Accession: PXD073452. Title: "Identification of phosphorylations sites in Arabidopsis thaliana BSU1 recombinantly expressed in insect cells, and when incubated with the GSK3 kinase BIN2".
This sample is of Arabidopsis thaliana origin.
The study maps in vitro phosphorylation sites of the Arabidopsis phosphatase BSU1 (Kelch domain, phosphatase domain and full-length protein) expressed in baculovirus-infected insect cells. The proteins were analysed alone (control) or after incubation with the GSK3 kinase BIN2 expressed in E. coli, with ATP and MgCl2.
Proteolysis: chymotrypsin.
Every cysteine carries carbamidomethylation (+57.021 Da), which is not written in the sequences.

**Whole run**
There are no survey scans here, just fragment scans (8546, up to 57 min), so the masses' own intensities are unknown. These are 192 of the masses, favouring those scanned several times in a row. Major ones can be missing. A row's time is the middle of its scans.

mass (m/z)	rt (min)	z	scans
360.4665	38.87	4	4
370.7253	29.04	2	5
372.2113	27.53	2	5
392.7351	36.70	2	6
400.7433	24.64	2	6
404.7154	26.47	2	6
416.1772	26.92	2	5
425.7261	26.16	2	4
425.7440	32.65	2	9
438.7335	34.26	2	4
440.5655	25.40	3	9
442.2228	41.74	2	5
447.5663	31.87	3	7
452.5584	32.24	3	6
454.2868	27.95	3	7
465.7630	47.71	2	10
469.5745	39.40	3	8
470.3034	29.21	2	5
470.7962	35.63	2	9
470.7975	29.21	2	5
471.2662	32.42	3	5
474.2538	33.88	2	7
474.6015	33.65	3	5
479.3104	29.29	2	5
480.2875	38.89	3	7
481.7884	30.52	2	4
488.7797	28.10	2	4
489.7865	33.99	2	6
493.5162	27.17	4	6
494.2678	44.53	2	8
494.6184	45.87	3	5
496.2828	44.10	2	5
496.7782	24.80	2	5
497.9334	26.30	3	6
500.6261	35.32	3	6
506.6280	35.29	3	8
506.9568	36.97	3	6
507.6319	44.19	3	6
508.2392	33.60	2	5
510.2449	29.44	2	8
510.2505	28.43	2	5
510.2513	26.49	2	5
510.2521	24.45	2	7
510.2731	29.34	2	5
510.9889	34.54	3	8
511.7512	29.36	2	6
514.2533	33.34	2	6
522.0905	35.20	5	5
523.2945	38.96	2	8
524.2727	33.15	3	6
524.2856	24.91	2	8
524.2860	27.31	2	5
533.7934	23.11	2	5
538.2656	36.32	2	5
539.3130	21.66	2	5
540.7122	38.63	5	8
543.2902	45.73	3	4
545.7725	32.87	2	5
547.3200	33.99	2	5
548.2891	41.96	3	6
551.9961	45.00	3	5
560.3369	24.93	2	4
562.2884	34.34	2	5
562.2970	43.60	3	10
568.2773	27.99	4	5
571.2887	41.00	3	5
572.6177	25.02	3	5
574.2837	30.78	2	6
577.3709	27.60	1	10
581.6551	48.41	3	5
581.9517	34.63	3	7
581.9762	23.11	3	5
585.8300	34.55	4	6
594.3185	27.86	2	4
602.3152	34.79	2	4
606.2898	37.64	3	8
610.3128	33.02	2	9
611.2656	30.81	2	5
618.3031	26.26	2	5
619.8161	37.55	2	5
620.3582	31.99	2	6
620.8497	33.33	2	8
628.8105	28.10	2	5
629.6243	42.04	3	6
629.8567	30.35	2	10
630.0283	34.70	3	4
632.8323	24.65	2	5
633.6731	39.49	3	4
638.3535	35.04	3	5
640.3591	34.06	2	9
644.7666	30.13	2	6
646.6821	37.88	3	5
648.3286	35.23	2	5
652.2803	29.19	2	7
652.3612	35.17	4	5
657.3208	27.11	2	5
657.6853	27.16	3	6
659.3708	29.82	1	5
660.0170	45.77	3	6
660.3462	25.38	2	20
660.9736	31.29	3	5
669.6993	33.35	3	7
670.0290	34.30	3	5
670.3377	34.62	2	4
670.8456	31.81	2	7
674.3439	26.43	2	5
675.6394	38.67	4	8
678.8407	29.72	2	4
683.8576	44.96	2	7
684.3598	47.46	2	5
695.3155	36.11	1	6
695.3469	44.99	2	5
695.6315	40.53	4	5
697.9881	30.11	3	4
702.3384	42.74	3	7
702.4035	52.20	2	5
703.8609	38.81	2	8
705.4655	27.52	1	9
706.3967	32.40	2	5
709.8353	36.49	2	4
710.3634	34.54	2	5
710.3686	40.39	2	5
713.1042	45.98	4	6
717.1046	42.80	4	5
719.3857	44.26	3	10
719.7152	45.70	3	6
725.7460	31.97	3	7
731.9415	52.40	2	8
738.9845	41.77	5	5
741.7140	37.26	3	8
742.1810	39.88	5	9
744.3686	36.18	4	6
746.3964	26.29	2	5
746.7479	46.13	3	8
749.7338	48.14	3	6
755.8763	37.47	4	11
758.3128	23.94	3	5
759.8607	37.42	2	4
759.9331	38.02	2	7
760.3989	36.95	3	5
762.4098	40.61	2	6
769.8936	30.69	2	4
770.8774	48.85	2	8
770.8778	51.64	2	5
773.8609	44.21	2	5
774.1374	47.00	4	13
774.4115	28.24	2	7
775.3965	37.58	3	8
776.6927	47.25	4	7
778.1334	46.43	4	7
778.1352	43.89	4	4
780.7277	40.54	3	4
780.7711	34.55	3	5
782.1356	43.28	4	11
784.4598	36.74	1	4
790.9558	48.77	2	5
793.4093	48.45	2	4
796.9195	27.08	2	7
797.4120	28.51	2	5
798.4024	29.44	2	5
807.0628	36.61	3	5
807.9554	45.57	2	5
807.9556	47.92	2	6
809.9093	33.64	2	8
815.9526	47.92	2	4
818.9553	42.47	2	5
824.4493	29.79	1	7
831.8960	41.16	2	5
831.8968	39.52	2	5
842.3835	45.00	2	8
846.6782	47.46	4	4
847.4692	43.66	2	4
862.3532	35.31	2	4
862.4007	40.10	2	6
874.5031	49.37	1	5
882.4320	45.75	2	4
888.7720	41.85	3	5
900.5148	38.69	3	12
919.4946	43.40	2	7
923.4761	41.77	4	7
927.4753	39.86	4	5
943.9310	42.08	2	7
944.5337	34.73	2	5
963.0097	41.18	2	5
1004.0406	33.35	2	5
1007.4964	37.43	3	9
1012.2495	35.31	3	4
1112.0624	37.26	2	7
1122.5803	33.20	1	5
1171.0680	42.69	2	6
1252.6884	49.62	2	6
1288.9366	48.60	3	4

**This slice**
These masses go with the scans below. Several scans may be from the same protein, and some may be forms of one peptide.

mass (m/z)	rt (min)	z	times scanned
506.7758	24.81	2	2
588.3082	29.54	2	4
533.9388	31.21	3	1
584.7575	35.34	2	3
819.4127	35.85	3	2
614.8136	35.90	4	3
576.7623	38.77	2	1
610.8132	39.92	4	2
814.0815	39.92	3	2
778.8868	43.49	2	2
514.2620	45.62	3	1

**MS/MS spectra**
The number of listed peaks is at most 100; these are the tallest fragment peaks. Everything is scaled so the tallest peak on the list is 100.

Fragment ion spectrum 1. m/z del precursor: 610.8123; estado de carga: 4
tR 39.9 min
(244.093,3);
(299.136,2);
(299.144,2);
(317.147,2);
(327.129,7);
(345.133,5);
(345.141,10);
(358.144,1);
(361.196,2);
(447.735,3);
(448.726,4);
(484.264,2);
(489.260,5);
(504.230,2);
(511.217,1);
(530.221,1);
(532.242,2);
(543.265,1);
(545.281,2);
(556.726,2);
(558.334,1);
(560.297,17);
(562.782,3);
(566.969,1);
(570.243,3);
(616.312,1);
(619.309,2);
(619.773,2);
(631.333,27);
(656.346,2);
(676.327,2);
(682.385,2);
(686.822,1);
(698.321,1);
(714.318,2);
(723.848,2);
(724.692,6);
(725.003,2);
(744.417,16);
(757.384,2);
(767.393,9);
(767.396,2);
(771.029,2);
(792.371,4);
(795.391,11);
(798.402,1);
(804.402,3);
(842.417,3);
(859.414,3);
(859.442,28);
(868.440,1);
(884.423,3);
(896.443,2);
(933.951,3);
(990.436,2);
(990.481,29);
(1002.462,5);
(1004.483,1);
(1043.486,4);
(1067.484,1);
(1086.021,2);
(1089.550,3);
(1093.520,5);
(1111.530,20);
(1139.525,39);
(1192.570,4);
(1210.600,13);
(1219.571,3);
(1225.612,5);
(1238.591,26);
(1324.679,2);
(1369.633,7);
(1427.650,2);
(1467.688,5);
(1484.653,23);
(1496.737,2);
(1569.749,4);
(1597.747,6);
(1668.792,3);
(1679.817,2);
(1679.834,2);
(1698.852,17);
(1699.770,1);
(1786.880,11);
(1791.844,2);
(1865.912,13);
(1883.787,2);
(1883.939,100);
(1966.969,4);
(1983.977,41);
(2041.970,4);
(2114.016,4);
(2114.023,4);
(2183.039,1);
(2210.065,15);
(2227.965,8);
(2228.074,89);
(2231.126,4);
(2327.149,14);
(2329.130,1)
Best match: LVGGETPSPRYGHVMDIAAQRW - very strong, 99%
Source protein: Serine/threonine-protein phosphatase BSU1 (BSU1, Q9LR78)
Fragment annotation: {"361.20": "y2+ +RW", "489.26": "y3+ +Q", "560.30": "y4+ +A", "631.33": "y5+ +A", "744.42": "y6+ +I", "859.44": "y7+ +D", "990.48": "y8+ +M", "1089.55": "y9+ +V", "545.28": "y9++", "723.85": "y12++ +YGH", "1786.88": "y15+ +SPR", "1883.94": "y16+ +P", "2114.02": "y18+ +ET", "1086.02": "y19++ +G", "2228.07": "y20+ +G", "2327.15": "y21+ +V", "543.27": "y4-NH3+", "842.42": "y7-NH3+", "1865.91": "y16-H2O+", "933.95": "y16-NH3++", "1966.97": "y17-H2O+", "2210.07": "y20-H2O+", "896.44": "b17-H2O++", "244.09": "internal GGE", "345.14": "internal GGET"}

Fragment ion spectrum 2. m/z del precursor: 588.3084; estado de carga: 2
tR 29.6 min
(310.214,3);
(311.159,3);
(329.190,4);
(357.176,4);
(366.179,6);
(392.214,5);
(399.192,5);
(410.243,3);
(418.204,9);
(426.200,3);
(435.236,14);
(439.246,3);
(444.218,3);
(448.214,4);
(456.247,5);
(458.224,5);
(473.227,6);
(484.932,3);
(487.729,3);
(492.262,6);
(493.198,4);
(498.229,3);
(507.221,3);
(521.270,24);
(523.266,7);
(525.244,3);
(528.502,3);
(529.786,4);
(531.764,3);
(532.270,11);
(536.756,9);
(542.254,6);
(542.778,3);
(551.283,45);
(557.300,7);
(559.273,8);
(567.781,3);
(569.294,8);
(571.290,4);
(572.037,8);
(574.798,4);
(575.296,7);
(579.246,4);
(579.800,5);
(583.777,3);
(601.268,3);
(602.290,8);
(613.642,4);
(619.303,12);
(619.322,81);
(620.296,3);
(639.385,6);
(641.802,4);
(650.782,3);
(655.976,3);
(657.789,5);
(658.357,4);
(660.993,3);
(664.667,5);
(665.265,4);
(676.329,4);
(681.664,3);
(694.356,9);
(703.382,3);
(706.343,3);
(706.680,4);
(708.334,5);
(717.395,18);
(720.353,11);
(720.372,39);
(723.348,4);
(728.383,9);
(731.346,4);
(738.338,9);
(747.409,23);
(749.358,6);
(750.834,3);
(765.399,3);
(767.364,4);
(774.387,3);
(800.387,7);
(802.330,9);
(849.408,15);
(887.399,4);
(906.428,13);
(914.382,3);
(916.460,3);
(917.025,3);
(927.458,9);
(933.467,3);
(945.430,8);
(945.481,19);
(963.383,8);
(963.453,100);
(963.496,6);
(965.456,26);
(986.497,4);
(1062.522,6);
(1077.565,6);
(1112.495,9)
Compared with scan 1, the neutral mass is about 1264.62 Da lighter. Shifted by that mass: scan 1's y16+ to 619.32 (y5+ here), y18+ to 849.41 (y7+ here), y20+ to 963.45 (y9+ here), y21+ to 1062.52 (y10+ here).
Best match: LVGGETPSPRY - very strong, 99%
Source protein: Serine/threonine-protein phosphatase BSU1 (BSU1, Q9LR78)
Fragment annotation: {"435.24": "y3+ +PRY", "619.32": "y5+ +PS", "720.37": "y6+ +T", "849.41": "y7+ +E", "906.43": "y8+ +G", "963.45": "y9+ +G", "1062.52": "y10+ +V", "531.76": "y10++", "456.25": "b5+", "557.30": "b6+ +T", "418.20": "y3-NH3+", "602.29": "y5-NH3+", "945.43": "y9-H2O+", "473.23": "y9-H2O++", "579.80": "prec-NH3++"}

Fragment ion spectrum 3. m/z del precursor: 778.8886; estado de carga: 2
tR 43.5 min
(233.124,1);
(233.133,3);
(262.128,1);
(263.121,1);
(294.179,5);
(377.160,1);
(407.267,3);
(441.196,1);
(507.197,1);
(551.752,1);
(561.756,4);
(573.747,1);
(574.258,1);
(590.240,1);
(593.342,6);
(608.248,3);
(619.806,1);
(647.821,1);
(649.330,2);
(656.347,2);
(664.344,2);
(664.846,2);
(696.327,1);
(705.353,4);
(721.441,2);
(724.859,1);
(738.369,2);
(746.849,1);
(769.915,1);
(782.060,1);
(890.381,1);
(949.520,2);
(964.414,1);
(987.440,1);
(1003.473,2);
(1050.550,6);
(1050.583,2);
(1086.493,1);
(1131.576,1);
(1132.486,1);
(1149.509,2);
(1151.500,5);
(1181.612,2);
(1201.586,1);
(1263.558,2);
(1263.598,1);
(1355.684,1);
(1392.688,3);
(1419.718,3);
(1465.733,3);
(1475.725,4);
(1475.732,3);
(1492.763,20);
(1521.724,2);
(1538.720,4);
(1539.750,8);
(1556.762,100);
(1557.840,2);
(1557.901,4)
Best match: M(+15.99)LDMTNNKWIKF - strong, 95%; MLDM(+15.99)TNNKWIKF - very weak, 5%
Source protein: Serine/threonine-protein phosphatase BSU1 (BSU1, Q9LR78)
Fragment annotation (first sequence): {"294.18": "y2+ +KF", "407.27": "y3+ +I", "593.34": "y4+ +W", "721.44": "y5+ +K", "949.52": "y7+ +NN", "1050.58": "y8+ +T", "1181.61": "y9+ +M", "705.35": "y11++ +LD", "507.20": "b4+", "608.25": "b5+ +T", "964.41": "b8+ +NNK", "1263.60": "b10+ +WI", "1392.69": "y11-NH3+", "590.24": "b5-H2O+", "1132.49": "b9-H2O+", "233.13": "a2+", "1556.76": "prec+"}

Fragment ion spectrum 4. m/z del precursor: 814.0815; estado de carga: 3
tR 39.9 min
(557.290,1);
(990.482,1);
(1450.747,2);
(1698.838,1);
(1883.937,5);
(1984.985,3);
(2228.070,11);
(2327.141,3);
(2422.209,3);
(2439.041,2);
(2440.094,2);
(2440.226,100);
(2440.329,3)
The same neutral mass as scan 1, at another charge and at about the same time. Shared peaks include that scan's y8+, y16+, y20+ and y21+.
Best match: LVGGETPSPRYGHVMDIAAQRW - weak, 60%; something unlisted - weak, 40%
Source protein: Serine/threonine-protein phosphatase BSU1 (BSU1, Q9LR78), if the peptide is right
Fragment annotation: {"990.48": "y8+", "1883.94": "y16+", "1984.99": "y17+ +T", "2228.07": "y20+ +GGE", "2327.14": "y21+ +V", "557.29": "b6+", "1450.75": "b14+", "2440.23": "prec+"}

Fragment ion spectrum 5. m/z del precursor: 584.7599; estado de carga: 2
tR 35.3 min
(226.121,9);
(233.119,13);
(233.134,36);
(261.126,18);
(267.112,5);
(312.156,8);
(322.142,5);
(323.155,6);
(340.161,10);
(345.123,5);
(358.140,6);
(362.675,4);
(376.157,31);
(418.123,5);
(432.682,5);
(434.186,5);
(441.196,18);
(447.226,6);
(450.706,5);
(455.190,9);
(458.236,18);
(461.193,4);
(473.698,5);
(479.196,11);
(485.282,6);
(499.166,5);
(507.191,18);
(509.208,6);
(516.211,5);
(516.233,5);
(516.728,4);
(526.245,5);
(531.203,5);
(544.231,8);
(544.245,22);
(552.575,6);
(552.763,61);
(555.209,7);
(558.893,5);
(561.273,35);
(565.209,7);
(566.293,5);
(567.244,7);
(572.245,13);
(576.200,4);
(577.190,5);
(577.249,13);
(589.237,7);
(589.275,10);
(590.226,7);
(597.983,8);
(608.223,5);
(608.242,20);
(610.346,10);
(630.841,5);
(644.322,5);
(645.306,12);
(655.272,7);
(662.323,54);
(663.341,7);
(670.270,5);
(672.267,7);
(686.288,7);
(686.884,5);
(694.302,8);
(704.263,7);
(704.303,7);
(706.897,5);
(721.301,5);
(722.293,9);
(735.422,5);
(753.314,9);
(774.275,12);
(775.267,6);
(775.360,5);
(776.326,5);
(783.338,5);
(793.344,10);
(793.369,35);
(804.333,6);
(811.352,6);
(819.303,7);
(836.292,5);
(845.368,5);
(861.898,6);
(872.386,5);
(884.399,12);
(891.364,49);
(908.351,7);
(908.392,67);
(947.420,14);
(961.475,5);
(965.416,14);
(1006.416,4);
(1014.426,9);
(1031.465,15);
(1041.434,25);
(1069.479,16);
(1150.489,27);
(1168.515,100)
Relative to scan 3, this peptide measures about 388.26 Da lighter. Recurring here: that scan's b4+ and b5+. Moved by the same mass: that scan's y7+ to 561.27 (y4+ here), y8+ to 662.32 (y5+ here), y9+ to 793.37 (y6+ here).
Best match: M(+15.99)LDMTNNKW - very strong, 99%
Source protein: Serine/threonine-protein phosphatase BSU1 (BSU1, Q9LR78)
Fragment annotation: {"447.23": "y3+ +NKW", "561.27": "y4+ +N", "662.32": "y5+ +T", "793.37": "y6+ +M", "908.39": "y7+ +D", "261.13": "b2+ +M(+15.99)L", "376.16": "b3+ +D", "507.19": "b4+ +M", "608.24": "b5+ +T", "722.29": "b6+ +N", "544.25": "y4-NH3+", "644.32": "y5-H2O+", "645.31": "y5-NH3+", "323.16": "y5-NH3++", "775.36": "y6-H2O+", "776.33": "y6-NH3+", "891.36": "y7-NH3+", "312.16": "b3-CH4SO+", "358.14": "b3-H2O+", "590.23": "b5-H2O+", "704.26": "b6-H2O+", "819.30": "b7-NH3+", "233.13": "a2+", "479.20": "a4+", "552.76": "prec-CH4SO++", "1168.52": "prec+", "458.24": "internal TNNK"}

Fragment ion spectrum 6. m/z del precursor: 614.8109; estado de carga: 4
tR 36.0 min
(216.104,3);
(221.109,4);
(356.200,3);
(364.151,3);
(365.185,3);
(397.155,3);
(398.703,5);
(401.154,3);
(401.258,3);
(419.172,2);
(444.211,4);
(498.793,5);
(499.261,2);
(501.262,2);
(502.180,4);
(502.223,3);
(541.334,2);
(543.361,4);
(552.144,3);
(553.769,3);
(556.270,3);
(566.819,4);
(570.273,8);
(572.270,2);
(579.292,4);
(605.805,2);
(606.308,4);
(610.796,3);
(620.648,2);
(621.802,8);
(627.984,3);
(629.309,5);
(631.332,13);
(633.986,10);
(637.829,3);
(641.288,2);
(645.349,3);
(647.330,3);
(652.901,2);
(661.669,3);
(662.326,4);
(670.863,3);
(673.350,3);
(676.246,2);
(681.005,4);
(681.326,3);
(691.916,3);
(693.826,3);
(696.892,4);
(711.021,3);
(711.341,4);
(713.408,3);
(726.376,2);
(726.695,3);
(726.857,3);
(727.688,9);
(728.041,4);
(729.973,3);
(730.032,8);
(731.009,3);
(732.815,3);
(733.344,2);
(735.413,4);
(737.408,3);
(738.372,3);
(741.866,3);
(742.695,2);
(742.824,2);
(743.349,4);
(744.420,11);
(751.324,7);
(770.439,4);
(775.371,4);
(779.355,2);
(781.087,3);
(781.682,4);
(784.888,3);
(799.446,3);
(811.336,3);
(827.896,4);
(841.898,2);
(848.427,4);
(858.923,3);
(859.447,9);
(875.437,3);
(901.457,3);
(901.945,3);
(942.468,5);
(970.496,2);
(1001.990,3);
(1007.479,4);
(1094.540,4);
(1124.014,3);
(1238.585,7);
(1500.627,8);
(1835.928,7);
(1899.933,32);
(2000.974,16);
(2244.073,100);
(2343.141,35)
Compared with scan 1, this peptide measures about 15.99 Da heavier. Shared peaks include scan 1's y5+, y6+ and y7+. Moved by the same mass: that scan's y16+ to 1899.93, y20+ to 2244.07, y21+ to 2343.14.
Best match: LVGGETPSPRYGHVM(+15.99)DIAAQRW - strong, 90%
Source protein: Serine/threonine-protein phosphatase BSU1 (BSU1, Q9LR78)
Fragment annotation: {"631.33": "y5+", "744.42": "y6+ +I", "859.45": "y7+ +D", "621.80": "y10++ +HVM(+15.99)", "901.95": "y15++", "1899.93": "y16+ +P", "633.99": "y16+++", "2000.97": "y17+ +T", "2244.07": "y20+ +GGE", "2343.14": "y21+ +V", "1835.93": "y16-CH4SO+"}

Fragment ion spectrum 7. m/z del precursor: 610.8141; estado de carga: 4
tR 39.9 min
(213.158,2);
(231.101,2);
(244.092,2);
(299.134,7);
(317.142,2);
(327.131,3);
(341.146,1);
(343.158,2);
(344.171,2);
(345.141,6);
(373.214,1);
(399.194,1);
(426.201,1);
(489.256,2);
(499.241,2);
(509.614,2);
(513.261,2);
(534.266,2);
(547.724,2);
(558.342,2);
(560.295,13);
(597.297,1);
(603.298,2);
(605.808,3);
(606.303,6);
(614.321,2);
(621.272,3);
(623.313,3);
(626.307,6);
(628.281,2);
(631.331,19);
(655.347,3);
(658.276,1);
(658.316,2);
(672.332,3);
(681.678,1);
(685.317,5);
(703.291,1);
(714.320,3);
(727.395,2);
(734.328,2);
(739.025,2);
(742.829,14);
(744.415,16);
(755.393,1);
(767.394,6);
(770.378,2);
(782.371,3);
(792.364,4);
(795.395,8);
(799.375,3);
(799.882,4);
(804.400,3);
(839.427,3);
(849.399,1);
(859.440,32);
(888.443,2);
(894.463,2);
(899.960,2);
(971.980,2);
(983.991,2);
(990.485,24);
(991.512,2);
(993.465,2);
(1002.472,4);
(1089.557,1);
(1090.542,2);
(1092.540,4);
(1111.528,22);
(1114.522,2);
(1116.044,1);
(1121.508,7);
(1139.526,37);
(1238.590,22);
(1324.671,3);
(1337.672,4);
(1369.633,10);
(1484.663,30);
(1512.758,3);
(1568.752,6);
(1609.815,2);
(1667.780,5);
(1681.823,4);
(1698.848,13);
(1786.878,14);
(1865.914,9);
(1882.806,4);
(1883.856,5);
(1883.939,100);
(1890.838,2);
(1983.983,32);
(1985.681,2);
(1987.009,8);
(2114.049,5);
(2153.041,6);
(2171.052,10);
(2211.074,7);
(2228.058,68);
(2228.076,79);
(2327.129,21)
Same precursor as scan 1 and at about the same time. Shared peaks include scan 1's y7+, y8+, y9+, y15+, y16+, y18+, y20+ and y21+.
Best match: LVGGETPSPRYGHVMDIAAQRW - very strong, 99%
Source protein: Serine/threonine-protein phosphatase BSU1 (BSU1, Q9LR78)
Fragment annotation: {"489.26": "y3+ +QRW", "560.30": "y4+ +A", "631.33": "y5+ +A", "744.42": "y6+ +I", "859.44": "y7+ +D", "990.49": "y8+ +M", "1089.56": "y9+ +V", "1786.88": "y15+", "1883.94": "y16+ +P", "2114.05": "y18+ +ET", "2171.05": "y19+ +G", "2228.06": "y20+ +G", "1114.52": "y20++", "2327.13": "y21+ +V", "213.16": "b2+ +LV", "344.17": "y2-NH3+", "727.40": "y6-NH3+", "1681.82": "y14-H2O+", "1865.91": "y16-H2O+", "983.99": "y17-H2O++", "2153.04": "y19-H2O+", "2211.07": "y20-NH3+", "606.30": "prec-H2O++++", "244.09": "internal GGE", "345.14": "internal GGET"}

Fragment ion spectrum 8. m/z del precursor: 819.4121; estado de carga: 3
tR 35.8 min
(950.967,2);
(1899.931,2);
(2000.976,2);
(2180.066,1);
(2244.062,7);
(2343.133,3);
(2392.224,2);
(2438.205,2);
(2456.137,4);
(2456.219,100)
Same neutral mass as scan 6, at another charge and at about the same time. Recurring here: scan 6's y16+, y17+, y20+ and y21+.
Best match: LVGGETPSPRYGHVM(+15.99)DIAAQRW - weak, 60%; something unlisted - weak, 40%
Source protein: Serine/threonine-protein phosphatase BSU1 (BSU1, Q9LR78), if the peptide is right
Fragment annotation: {"1899.93": "y16+", "2000.98": "y17+ +T", "2244.06": "y20+ +GGE", "2343.13": "y21+ +V", "2180.07": "y20-CH4SO+", "2456.22": "prec+"}

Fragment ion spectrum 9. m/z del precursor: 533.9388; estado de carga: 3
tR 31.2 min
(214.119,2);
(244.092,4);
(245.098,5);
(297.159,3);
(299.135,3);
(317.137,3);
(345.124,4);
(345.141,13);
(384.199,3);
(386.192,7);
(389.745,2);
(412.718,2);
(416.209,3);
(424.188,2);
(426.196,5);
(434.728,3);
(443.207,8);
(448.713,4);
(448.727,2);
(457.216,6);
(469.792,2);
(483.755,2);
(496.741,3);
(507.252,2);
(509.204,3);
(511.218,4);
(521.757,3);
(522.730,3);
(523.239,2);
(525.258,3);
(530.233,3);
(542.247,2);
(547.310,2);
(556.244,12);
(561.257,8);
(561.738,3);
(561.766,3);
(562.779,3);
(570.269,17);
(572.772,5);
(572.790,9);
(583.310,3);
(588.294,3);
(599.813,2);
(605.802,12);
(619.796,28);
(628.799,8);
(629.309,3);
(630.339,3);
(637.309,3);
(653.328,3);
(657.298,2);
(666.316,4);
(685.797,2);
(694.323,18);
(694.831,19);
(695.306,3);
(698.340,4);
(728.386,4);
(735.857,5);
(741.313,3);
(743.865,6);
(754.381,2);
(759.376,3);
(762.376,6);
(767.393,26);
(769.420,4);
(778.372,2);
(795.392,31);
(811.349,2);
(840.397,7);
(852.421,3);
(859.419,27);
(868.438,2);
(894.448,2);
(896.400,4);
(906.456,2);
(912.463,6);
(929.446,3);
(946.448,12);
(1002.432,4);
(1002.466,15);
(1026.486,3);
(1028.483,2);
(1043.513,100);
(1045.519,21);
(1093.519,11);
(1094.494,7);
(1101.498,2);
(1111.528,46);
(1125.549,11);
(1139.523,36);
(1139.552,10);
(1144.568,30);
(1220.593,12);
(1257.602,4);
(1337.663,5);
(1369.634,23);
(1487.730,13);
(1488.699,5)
Compared with scan 2, this peptide measures about 424.19 Da heavier. Shifted by that mass, divided by the ion's charge: that scan's y3+ to 859.42 (y7+ here), y5+ to 1043.51 (y9+ here), y6+ to 1144.57 (y10+ here), y10++ to 743.87 (y14++ here).
Best match: LVGGETPSPRYGHVM - very strong, 99%
Source protein: Serine/threonine-protein phosphatase BSU1 (BSU1, Q9LR78)
Fragment annotation: {"386.19": "y3+ +HVM", "443.21": "y4+ +G", "762.38": "y6+ +RY", "859.42": "y7+ +P", "946.45": "y8+ +S", "1043.51": "y9+ +P", "1144.57": "y10+ +T", "572.79": "y10++", "637.31": "y11++ +E", "694.32": "y13++ +GG", "743.87": "y14++ +V", "929.45": "y8-NH3+", "1026.49": "y9-NH3+", "628.80": "y11-NH3++", "657.30": "y12-NH3++", "1369.63": "y13-H2O+", "214.12": "internal VGG", "244.09": "internal GGE", "345.14": "internal GGET", "694.83": "y13++ isotope"}

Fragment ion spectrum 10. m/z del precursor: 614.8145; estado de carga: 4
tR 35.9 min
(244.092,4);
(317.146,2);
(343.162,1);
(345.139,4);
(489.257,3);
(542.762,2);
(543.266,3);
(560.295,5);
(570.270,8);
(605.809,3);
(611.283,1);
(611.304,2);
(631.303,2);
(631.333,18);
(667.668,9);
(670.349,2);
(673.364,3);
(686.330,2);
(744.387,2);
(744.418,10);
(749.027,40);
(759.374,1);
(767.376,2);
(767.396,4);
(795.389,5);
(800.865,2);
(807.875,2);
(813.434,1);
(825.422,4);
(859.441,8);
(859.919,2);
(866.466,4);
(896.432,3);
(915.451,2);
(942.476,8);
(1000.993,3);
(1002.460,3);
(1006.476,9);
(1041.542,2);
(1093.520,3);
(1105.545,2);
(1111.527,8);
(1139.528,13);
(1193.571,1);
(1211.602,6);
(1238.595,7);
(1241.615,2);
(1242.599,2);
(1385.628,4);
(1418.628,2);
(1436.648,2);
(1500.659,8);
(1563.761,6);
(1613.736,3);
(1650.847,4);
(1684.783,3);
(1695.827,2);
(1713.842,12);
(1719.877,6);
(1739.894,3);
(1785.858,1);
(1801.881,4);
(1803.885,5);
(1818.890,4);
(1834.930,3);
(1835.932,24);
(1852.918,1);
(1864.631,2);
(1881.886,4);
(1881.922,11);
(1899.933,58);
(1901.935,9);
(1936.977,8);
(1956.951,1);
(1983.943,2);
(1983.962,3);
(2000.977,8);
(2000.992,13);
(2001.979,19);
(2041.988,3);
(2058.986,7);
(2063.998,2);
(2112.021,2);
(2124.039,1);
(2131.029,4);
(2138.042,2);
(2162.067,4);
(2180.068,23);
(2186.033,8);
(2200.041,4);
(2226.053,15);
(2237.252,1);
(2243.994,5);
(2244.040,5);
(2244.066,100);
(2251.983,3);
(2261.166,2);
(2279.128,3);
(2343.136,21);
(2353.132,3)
The same precursor as scan 6 and at about the same time. Shared peaks include that scan's y5+, y6+, y7+, y16+, y17+, y20+ and y21+.
Best match: LVGGETPSPRYGHVM(+15.99)DIAAQRW - very strong, 99%
Source protein: Serine/threonine-protein phosphatase BSU1 (BSU1, Q9LR78)
Fragment annotation: {"489.26": "y3+ +QRW", "560.30": "y4+ +A", "631.33": "y5+ +A", "744.42": "y6+ +I", "859.44": "y7+ +D", "1006.48": "y8+ +M(+15.99)", "1105.55": "y9+ +V", "1242.60": "y10+ +H", "1899.93": "y16+", "2000.98": "y17+ +T", "1000.99": "y17++", "667.67": "y17+++", "2244.07": "y20+ +GGE", "2343.14": "y21+ +V", "543.27": "y4-NH3+", "942.48": "y8-CH4SO+", "1041.54": "y9-CH4SO+", "1785.86": "y15-NH3+", "1835.93": "y16-CH4SO+", "1881.92": "y16-H2O+", "1936.98": "y17-CH4SO+", "1983.94": "y17-NH3+", "2112.02": "y18-H2O+", "2180.07": "y20-CH4SO+", "2226.05": "y20-H2O+", "2279.13": "y21-CH4SO+", "244.09": "internal GGE", "343.16": "internal VGGE", "345.14": "internal GGET", "611.30": "internal PRYGH", "2001.98": "y17+ isotope"}

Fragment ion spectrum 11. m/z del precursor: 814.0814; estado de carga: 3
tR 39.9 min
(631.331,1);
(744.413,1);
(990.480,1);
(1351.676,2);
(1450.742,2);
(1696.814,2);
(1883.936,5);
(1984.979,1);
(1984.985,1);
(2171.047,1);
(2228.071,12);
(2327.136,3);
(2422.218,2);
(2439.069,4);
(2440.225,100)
The same neutral mass as scan 1, at another charge and at about the same time. The peaks in common include that scan's y5+, y6+, y8+, y16+, y20+ and y21+.
Best match: LVGGETPSPRYGHVMDIAAQRW - strong, 90%
Source protein: Serine/threonine-protein phosphatase BSU1 (BSU1, Q9LR78)
Fragment annotation: {"631.33": "y5+", "744.41": "y6+ +I", "990.48": "y8+ +MD", "1883.94": "y16+", "1984.98": "y17+ +T", "2171.05": "y19+ +GE", "2228.07": "y20+ +G", "2327.14": "y21+ +V", "1351.68": "b13+", "1450.74": "b14+ +V", "1696.81": "b16+ +MD", "2440.23": "prec+"}

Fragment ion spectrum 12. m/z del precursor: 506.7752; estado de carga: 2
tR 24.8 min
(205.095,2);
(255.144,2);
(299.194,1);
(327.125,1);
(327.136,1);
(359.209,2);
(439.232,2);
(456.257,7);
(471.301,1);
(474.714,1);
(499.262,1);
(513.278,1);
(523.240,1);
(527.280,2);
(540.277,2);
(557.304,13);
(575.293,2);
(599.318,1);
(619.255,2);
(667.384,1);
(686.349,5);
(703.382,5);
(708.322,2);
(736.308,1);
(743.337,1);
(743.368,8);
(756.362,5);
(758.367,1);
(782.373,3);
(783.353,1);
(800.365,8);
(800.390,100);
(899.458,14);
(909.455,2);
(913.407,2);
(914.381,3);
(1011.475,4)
Relative to scan 2, the neutral mass is about 163.07 Da lighter. Shifted by that mass: scan 2's y5+ to 456.26 (y4+ here), y7+ to 686.35 (y6+ here), y8+ to 743.37 (y7+ here), y9+ to 800.39 (y8+ here), y10+ to 899.46 (y9+ here).
Best match: LVGGETPSPR - very strong, 99%
Source protein: Serine/threonine-protein phosphatase BSU1 (BSU1, Q9LR78)
Fragment annotation: {"359.21": "y3+ +SPR", "456.26": "y4+ +P", "686.35": "y6+ +ET", "743.37": "y7+ +G", "800.39": "y8+ +G", "899.46": "y9+ +V", "255.14": "y2-NH3+", "439.23": "y4-NH3+", "540.28": "y5-NH3+", "782.37": "y8-H2O+"}

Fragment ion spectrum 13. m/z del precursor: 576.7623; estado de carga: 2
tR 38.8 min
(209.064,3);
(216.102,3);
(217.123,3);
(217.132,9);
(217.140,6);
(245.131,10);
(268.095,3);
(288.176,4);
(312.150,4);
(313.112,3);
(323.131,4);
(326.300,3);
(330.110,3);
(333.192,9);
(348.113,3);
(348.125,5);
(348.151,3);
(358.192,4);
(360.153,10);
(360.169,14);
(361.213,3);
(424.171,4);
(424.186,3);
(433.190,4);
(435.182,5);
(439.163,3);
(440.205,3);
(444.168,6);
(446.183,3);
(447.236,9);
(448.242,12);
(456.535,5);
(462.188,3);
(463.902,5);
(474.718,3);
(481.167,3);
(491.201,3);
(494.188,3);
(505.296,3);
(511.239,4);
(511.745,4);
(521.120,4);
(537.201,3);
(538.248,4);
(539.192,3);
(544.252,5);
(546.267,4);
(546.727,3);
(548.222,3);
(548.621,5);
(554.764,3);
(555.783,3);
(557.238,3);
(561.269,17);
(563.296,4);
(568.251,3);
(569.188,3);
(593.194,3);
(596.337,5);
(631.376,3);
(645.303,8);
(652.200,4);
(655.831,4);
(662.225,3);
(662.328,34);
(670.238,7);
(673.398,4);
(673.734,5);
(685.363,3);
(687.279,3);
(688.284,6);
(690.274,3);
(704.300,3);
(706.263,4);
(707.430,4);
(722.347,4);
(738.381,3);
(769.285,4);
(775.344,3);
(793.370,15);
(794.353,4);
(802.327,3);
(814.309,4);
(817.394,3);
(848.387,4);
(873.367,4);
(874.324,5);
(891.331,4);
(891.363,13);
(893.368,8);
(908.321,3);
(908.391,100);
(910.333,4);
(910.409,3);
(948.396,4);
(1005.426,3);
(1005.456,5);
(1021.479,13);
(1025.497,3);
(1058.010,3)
Compared with scan 5, this peptide measures about 16.00 Da lighter. The peaks in common include that scan's y3+, y4+, y5+, y6+ and y7+. Moved by the same mass: scan 5's b2+ to 245.13, b3+ to 360.15, b4+ to 491.20.
Best match: MLDMTNNKW - very strong, 99%
Source protein: Serine/threonine-protein phosphatase BSU1 (BSU1, Q9LR78)
Fragment annotation: {"333.19": "y2+ +KW", "447.24": "y3+ +N", "561.27": "y4+ +N", "662.33": "y5+ +T", "793.37": "y6+ +M", "908.39": "y7+ +D", "1021.48": "y8+ +L", "511.24": "y8++", "245.13": "b2+ +ML", "360.15": "b3+ +D", "491.20": "b4+ +M", "474.72": "b8++", "544.25": "y4-NH3+", "645.30": "y5-NH3+", "775.34": "y6-H2O+", "891.36": "y7-NH3+", "446.18": "y7-NH3++", "688.28": "b6-H2O+", "802.33": "b7-H2O+", "217.14": "a2+", "568.25": "prec-NH3++", "330.11": "internal DMT-H2O", "348.13": "internal DMT", "511.75": "y8++ isotope"}

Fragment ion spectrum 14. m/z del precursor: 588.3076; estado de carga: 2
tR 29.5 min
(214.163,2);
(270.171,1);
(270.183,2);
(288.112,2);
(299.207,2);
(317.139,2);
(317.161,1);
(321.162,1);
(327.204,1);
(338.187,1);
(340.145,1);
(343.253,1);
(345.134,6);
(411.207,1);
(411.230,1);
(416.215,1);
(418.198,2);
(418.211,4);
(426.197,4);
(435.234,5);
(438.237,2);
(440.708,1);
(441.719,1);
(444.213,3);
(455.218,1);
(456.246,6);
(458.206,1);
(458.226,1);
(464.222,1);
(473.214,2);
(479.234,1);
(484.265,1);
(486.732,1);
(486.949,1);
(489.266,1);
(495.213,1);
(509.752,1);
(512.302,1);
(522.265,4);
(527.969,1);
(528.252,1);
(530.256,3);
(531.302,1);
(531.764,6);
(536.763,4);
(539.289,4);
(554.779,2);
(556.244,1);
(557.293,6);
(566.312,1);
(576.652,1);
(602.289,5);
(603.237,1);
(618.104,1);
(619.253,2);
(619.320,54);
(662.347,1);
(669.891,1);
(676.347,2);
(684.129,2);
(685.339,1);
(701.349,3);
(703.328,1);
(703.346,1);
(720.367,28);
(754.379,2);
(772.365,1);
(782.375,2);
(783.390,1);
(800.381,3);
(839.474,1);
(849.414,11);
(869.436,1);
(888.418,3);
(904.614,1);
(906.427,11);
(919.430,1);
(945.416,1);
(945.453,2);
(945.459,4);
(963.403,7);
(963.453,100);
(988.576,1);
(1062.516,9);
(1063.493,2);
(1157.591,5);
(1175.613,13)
Same precursor as scan 2 and at about the same time. Shared peaks include scan 2's y3+, y5+, y6+, y7+, y8+, y9+, y10+ and y10++.
Best match: LVGGETPSPRY - very strong, 99%
Source protein: Serine/threonine-protein phosphatase BSU1 (BSU1, Q9LR78)
Fragment annotation: {"338.19": "y2+ +RY", "435.23": "y3+ +P", "522.27": "y4+ +S", "619.32": "y5+ +P", "720.37": "y6+ +T", "849.41": "y7+ +E", "906.43": "y8+ +G", "963.45": "y9+ +G", "1062.52": "y10+ +V", "531.76": "y10++", "270.18": "b3+ +LVG", "327.20": "b4+ +G", "456.25": "b5+ +E", "557.29": "b6+ +T", "321.16": "y2-NH3+", "418.21": "y3-NH3+", "602.29": "y5-NH3+", "703.35": "y6-NH3+", "888.42": "y8-H2O+", "945.45": "y9-H2O+", "438.24": "b5-H2O+", "539.29": "b6-H2O+", "299.21": "a4+", "1175.61": "prec+"}

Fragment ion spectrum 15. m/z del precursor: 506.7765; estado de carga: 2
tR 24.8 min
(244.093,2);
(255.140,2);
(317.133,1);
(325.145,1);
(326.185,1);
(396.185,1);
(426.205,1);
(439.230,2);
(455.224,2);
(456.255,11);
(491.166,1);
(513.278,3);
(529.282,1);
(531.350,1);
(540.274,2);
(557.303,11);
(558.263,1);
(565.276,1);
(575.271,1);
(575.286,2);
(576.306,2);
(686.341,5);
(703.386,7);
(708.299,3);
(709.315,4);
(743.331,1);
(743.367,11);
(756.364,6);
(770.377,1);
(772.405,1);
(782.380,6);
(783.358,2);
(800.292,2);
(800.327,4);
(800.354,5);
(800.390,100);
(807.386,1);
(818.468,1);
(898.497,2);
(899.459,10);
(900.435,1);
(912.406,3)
Same precursor as scan 12 and at about the same time. Shared peaks include that scan's y4+, y6+, y7+, y8+ and y9+.
Best match: LVGGETPSPR - very strong, 99%
Source protein: Serine/threonine-protein phosphatase BSU1 (BSU1, Q9LR78)
Fragment annotation: {"456.26": "y4+", "686.34": "y6+ +ET", "743.37": "y7+ +G", "800.39": "y8+ +G", "899.46": "y9+ +V", "255.14": "y2-NH3+", "439.23": "y4-NH3+", "540.27": "y5-NH3+", "782.38": "y8-H2O+", "783.36": "y8-NH3+", "244.09": "internal GGE"}

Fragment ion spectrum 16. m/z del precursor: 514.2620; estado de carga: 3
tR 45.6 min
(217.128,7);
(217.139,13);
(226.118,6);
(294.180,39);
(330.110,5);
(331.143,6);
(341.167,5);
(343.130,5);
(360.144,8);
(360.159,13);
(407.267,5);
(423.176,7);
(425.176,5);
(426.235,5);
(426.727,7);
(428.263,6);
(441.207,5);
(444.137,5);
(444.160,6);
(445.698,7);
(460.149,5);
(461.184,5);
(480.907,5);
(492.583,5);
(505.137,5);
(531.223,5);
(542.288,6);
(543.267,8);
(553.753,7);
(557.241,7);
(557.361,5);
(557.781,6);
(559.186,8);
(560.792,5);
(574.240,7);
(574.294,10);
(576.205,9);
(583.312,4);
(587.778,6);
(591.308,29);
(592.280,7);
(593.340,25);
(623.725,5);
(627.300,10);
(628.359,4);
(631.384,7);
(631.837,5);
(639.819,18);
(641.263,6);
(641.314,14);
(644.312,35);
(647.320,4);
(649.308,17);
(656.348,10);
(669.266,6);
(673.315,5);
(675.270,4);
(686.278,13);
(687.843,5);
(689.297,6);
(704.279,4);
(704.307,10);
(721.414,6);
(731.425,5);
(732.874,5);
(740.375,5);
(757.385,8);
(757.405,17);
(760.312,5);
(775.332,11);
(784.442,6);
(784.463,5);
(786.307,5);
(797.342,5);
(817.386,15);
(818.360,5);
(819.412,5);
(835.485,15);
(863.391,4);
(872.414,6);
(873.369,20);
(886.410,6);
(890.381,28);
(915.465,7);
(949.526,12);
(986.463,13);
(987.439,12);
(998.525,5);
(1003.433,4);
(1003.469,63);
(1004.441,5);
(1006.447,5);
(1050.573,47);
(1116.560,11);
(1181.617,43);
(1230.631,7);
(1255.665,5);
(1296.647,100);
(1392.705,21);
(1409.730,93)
Against scan 3, this peptide measures about 16.00 Da lighter. Recurring here: scan 3's y2+, y3+, y4+, y7+, y8+ and y9+.
Best match: MLDMTNNKWIKF - very strong, 99%
Source protein: Serine/threonine-protein phosphatase BSU1 (BSU1, Q9LR78)
Fragment annotation: {"294.18": "y2+ +KF", "407.27": "y3+ +I", "593.34": "y4+ +W", "835.49": "y6+ +NK", "949.53": "y7+ +N", "1050.57": "y8+ +T", "1181.62": "y9+ +M", "591.31": "y9++", "1296.65": "y10+ +D", "1409.73": "y11+ +L", "360.16": "b3+ +MLD", "639.82": "y10-H2O++", "1392.71": "y11-NH3+", "574.24": "b5-H2O+", "217.14": "a2+", "428.26": "internal KWI", "461.18": "internal MTNN", "543.27": "internal NNKW"}

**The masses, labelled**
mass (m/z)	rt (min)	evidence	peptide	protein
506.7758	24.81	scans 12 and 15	LVGGETPSPR	BSU1
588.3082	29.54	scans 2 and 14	LVGGETPSPRY	BSU1
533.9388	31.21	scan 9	LVGGETPSPRYGHVM	BSU1
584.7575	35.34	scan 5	M(+15.99)LDMTNNKW	BSU1
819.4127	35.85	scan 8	LVGGETPSPRYGHVM(+15.99)DIAAQRW (uncertain)	BSU1, if the peptide is right
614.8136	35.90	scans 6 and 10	LVGGETPSPRYGHVM(+15.99)DIAAQRW	BSU1
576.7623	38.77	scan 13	MLDMTNNKW	BSU1
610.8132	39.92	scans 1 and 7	LVGGETPSPRYGHVMDIAAQRW	BSU1
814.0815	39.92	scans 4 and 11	LVGGETPSPRYGHVMDIAAQRW	BSU1
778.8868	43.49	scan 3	M(+15.99)LDMTNNKWIKF (site uncertain)	BSU1
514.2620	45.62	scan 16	MLDMTNNKWIKF	BSU1

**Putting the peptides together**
- Scans 1, 2, 3, 5, 6, 7, 9, 10, 11, 12, 13, 14, 15 and 16: 6 peptides of Serine/threonine-protein phosphatase BSU1 (BSU1, Q9LR78). These scans cover residues 129-162 of its 793 residues. Scans 4 and 8 may belong here too.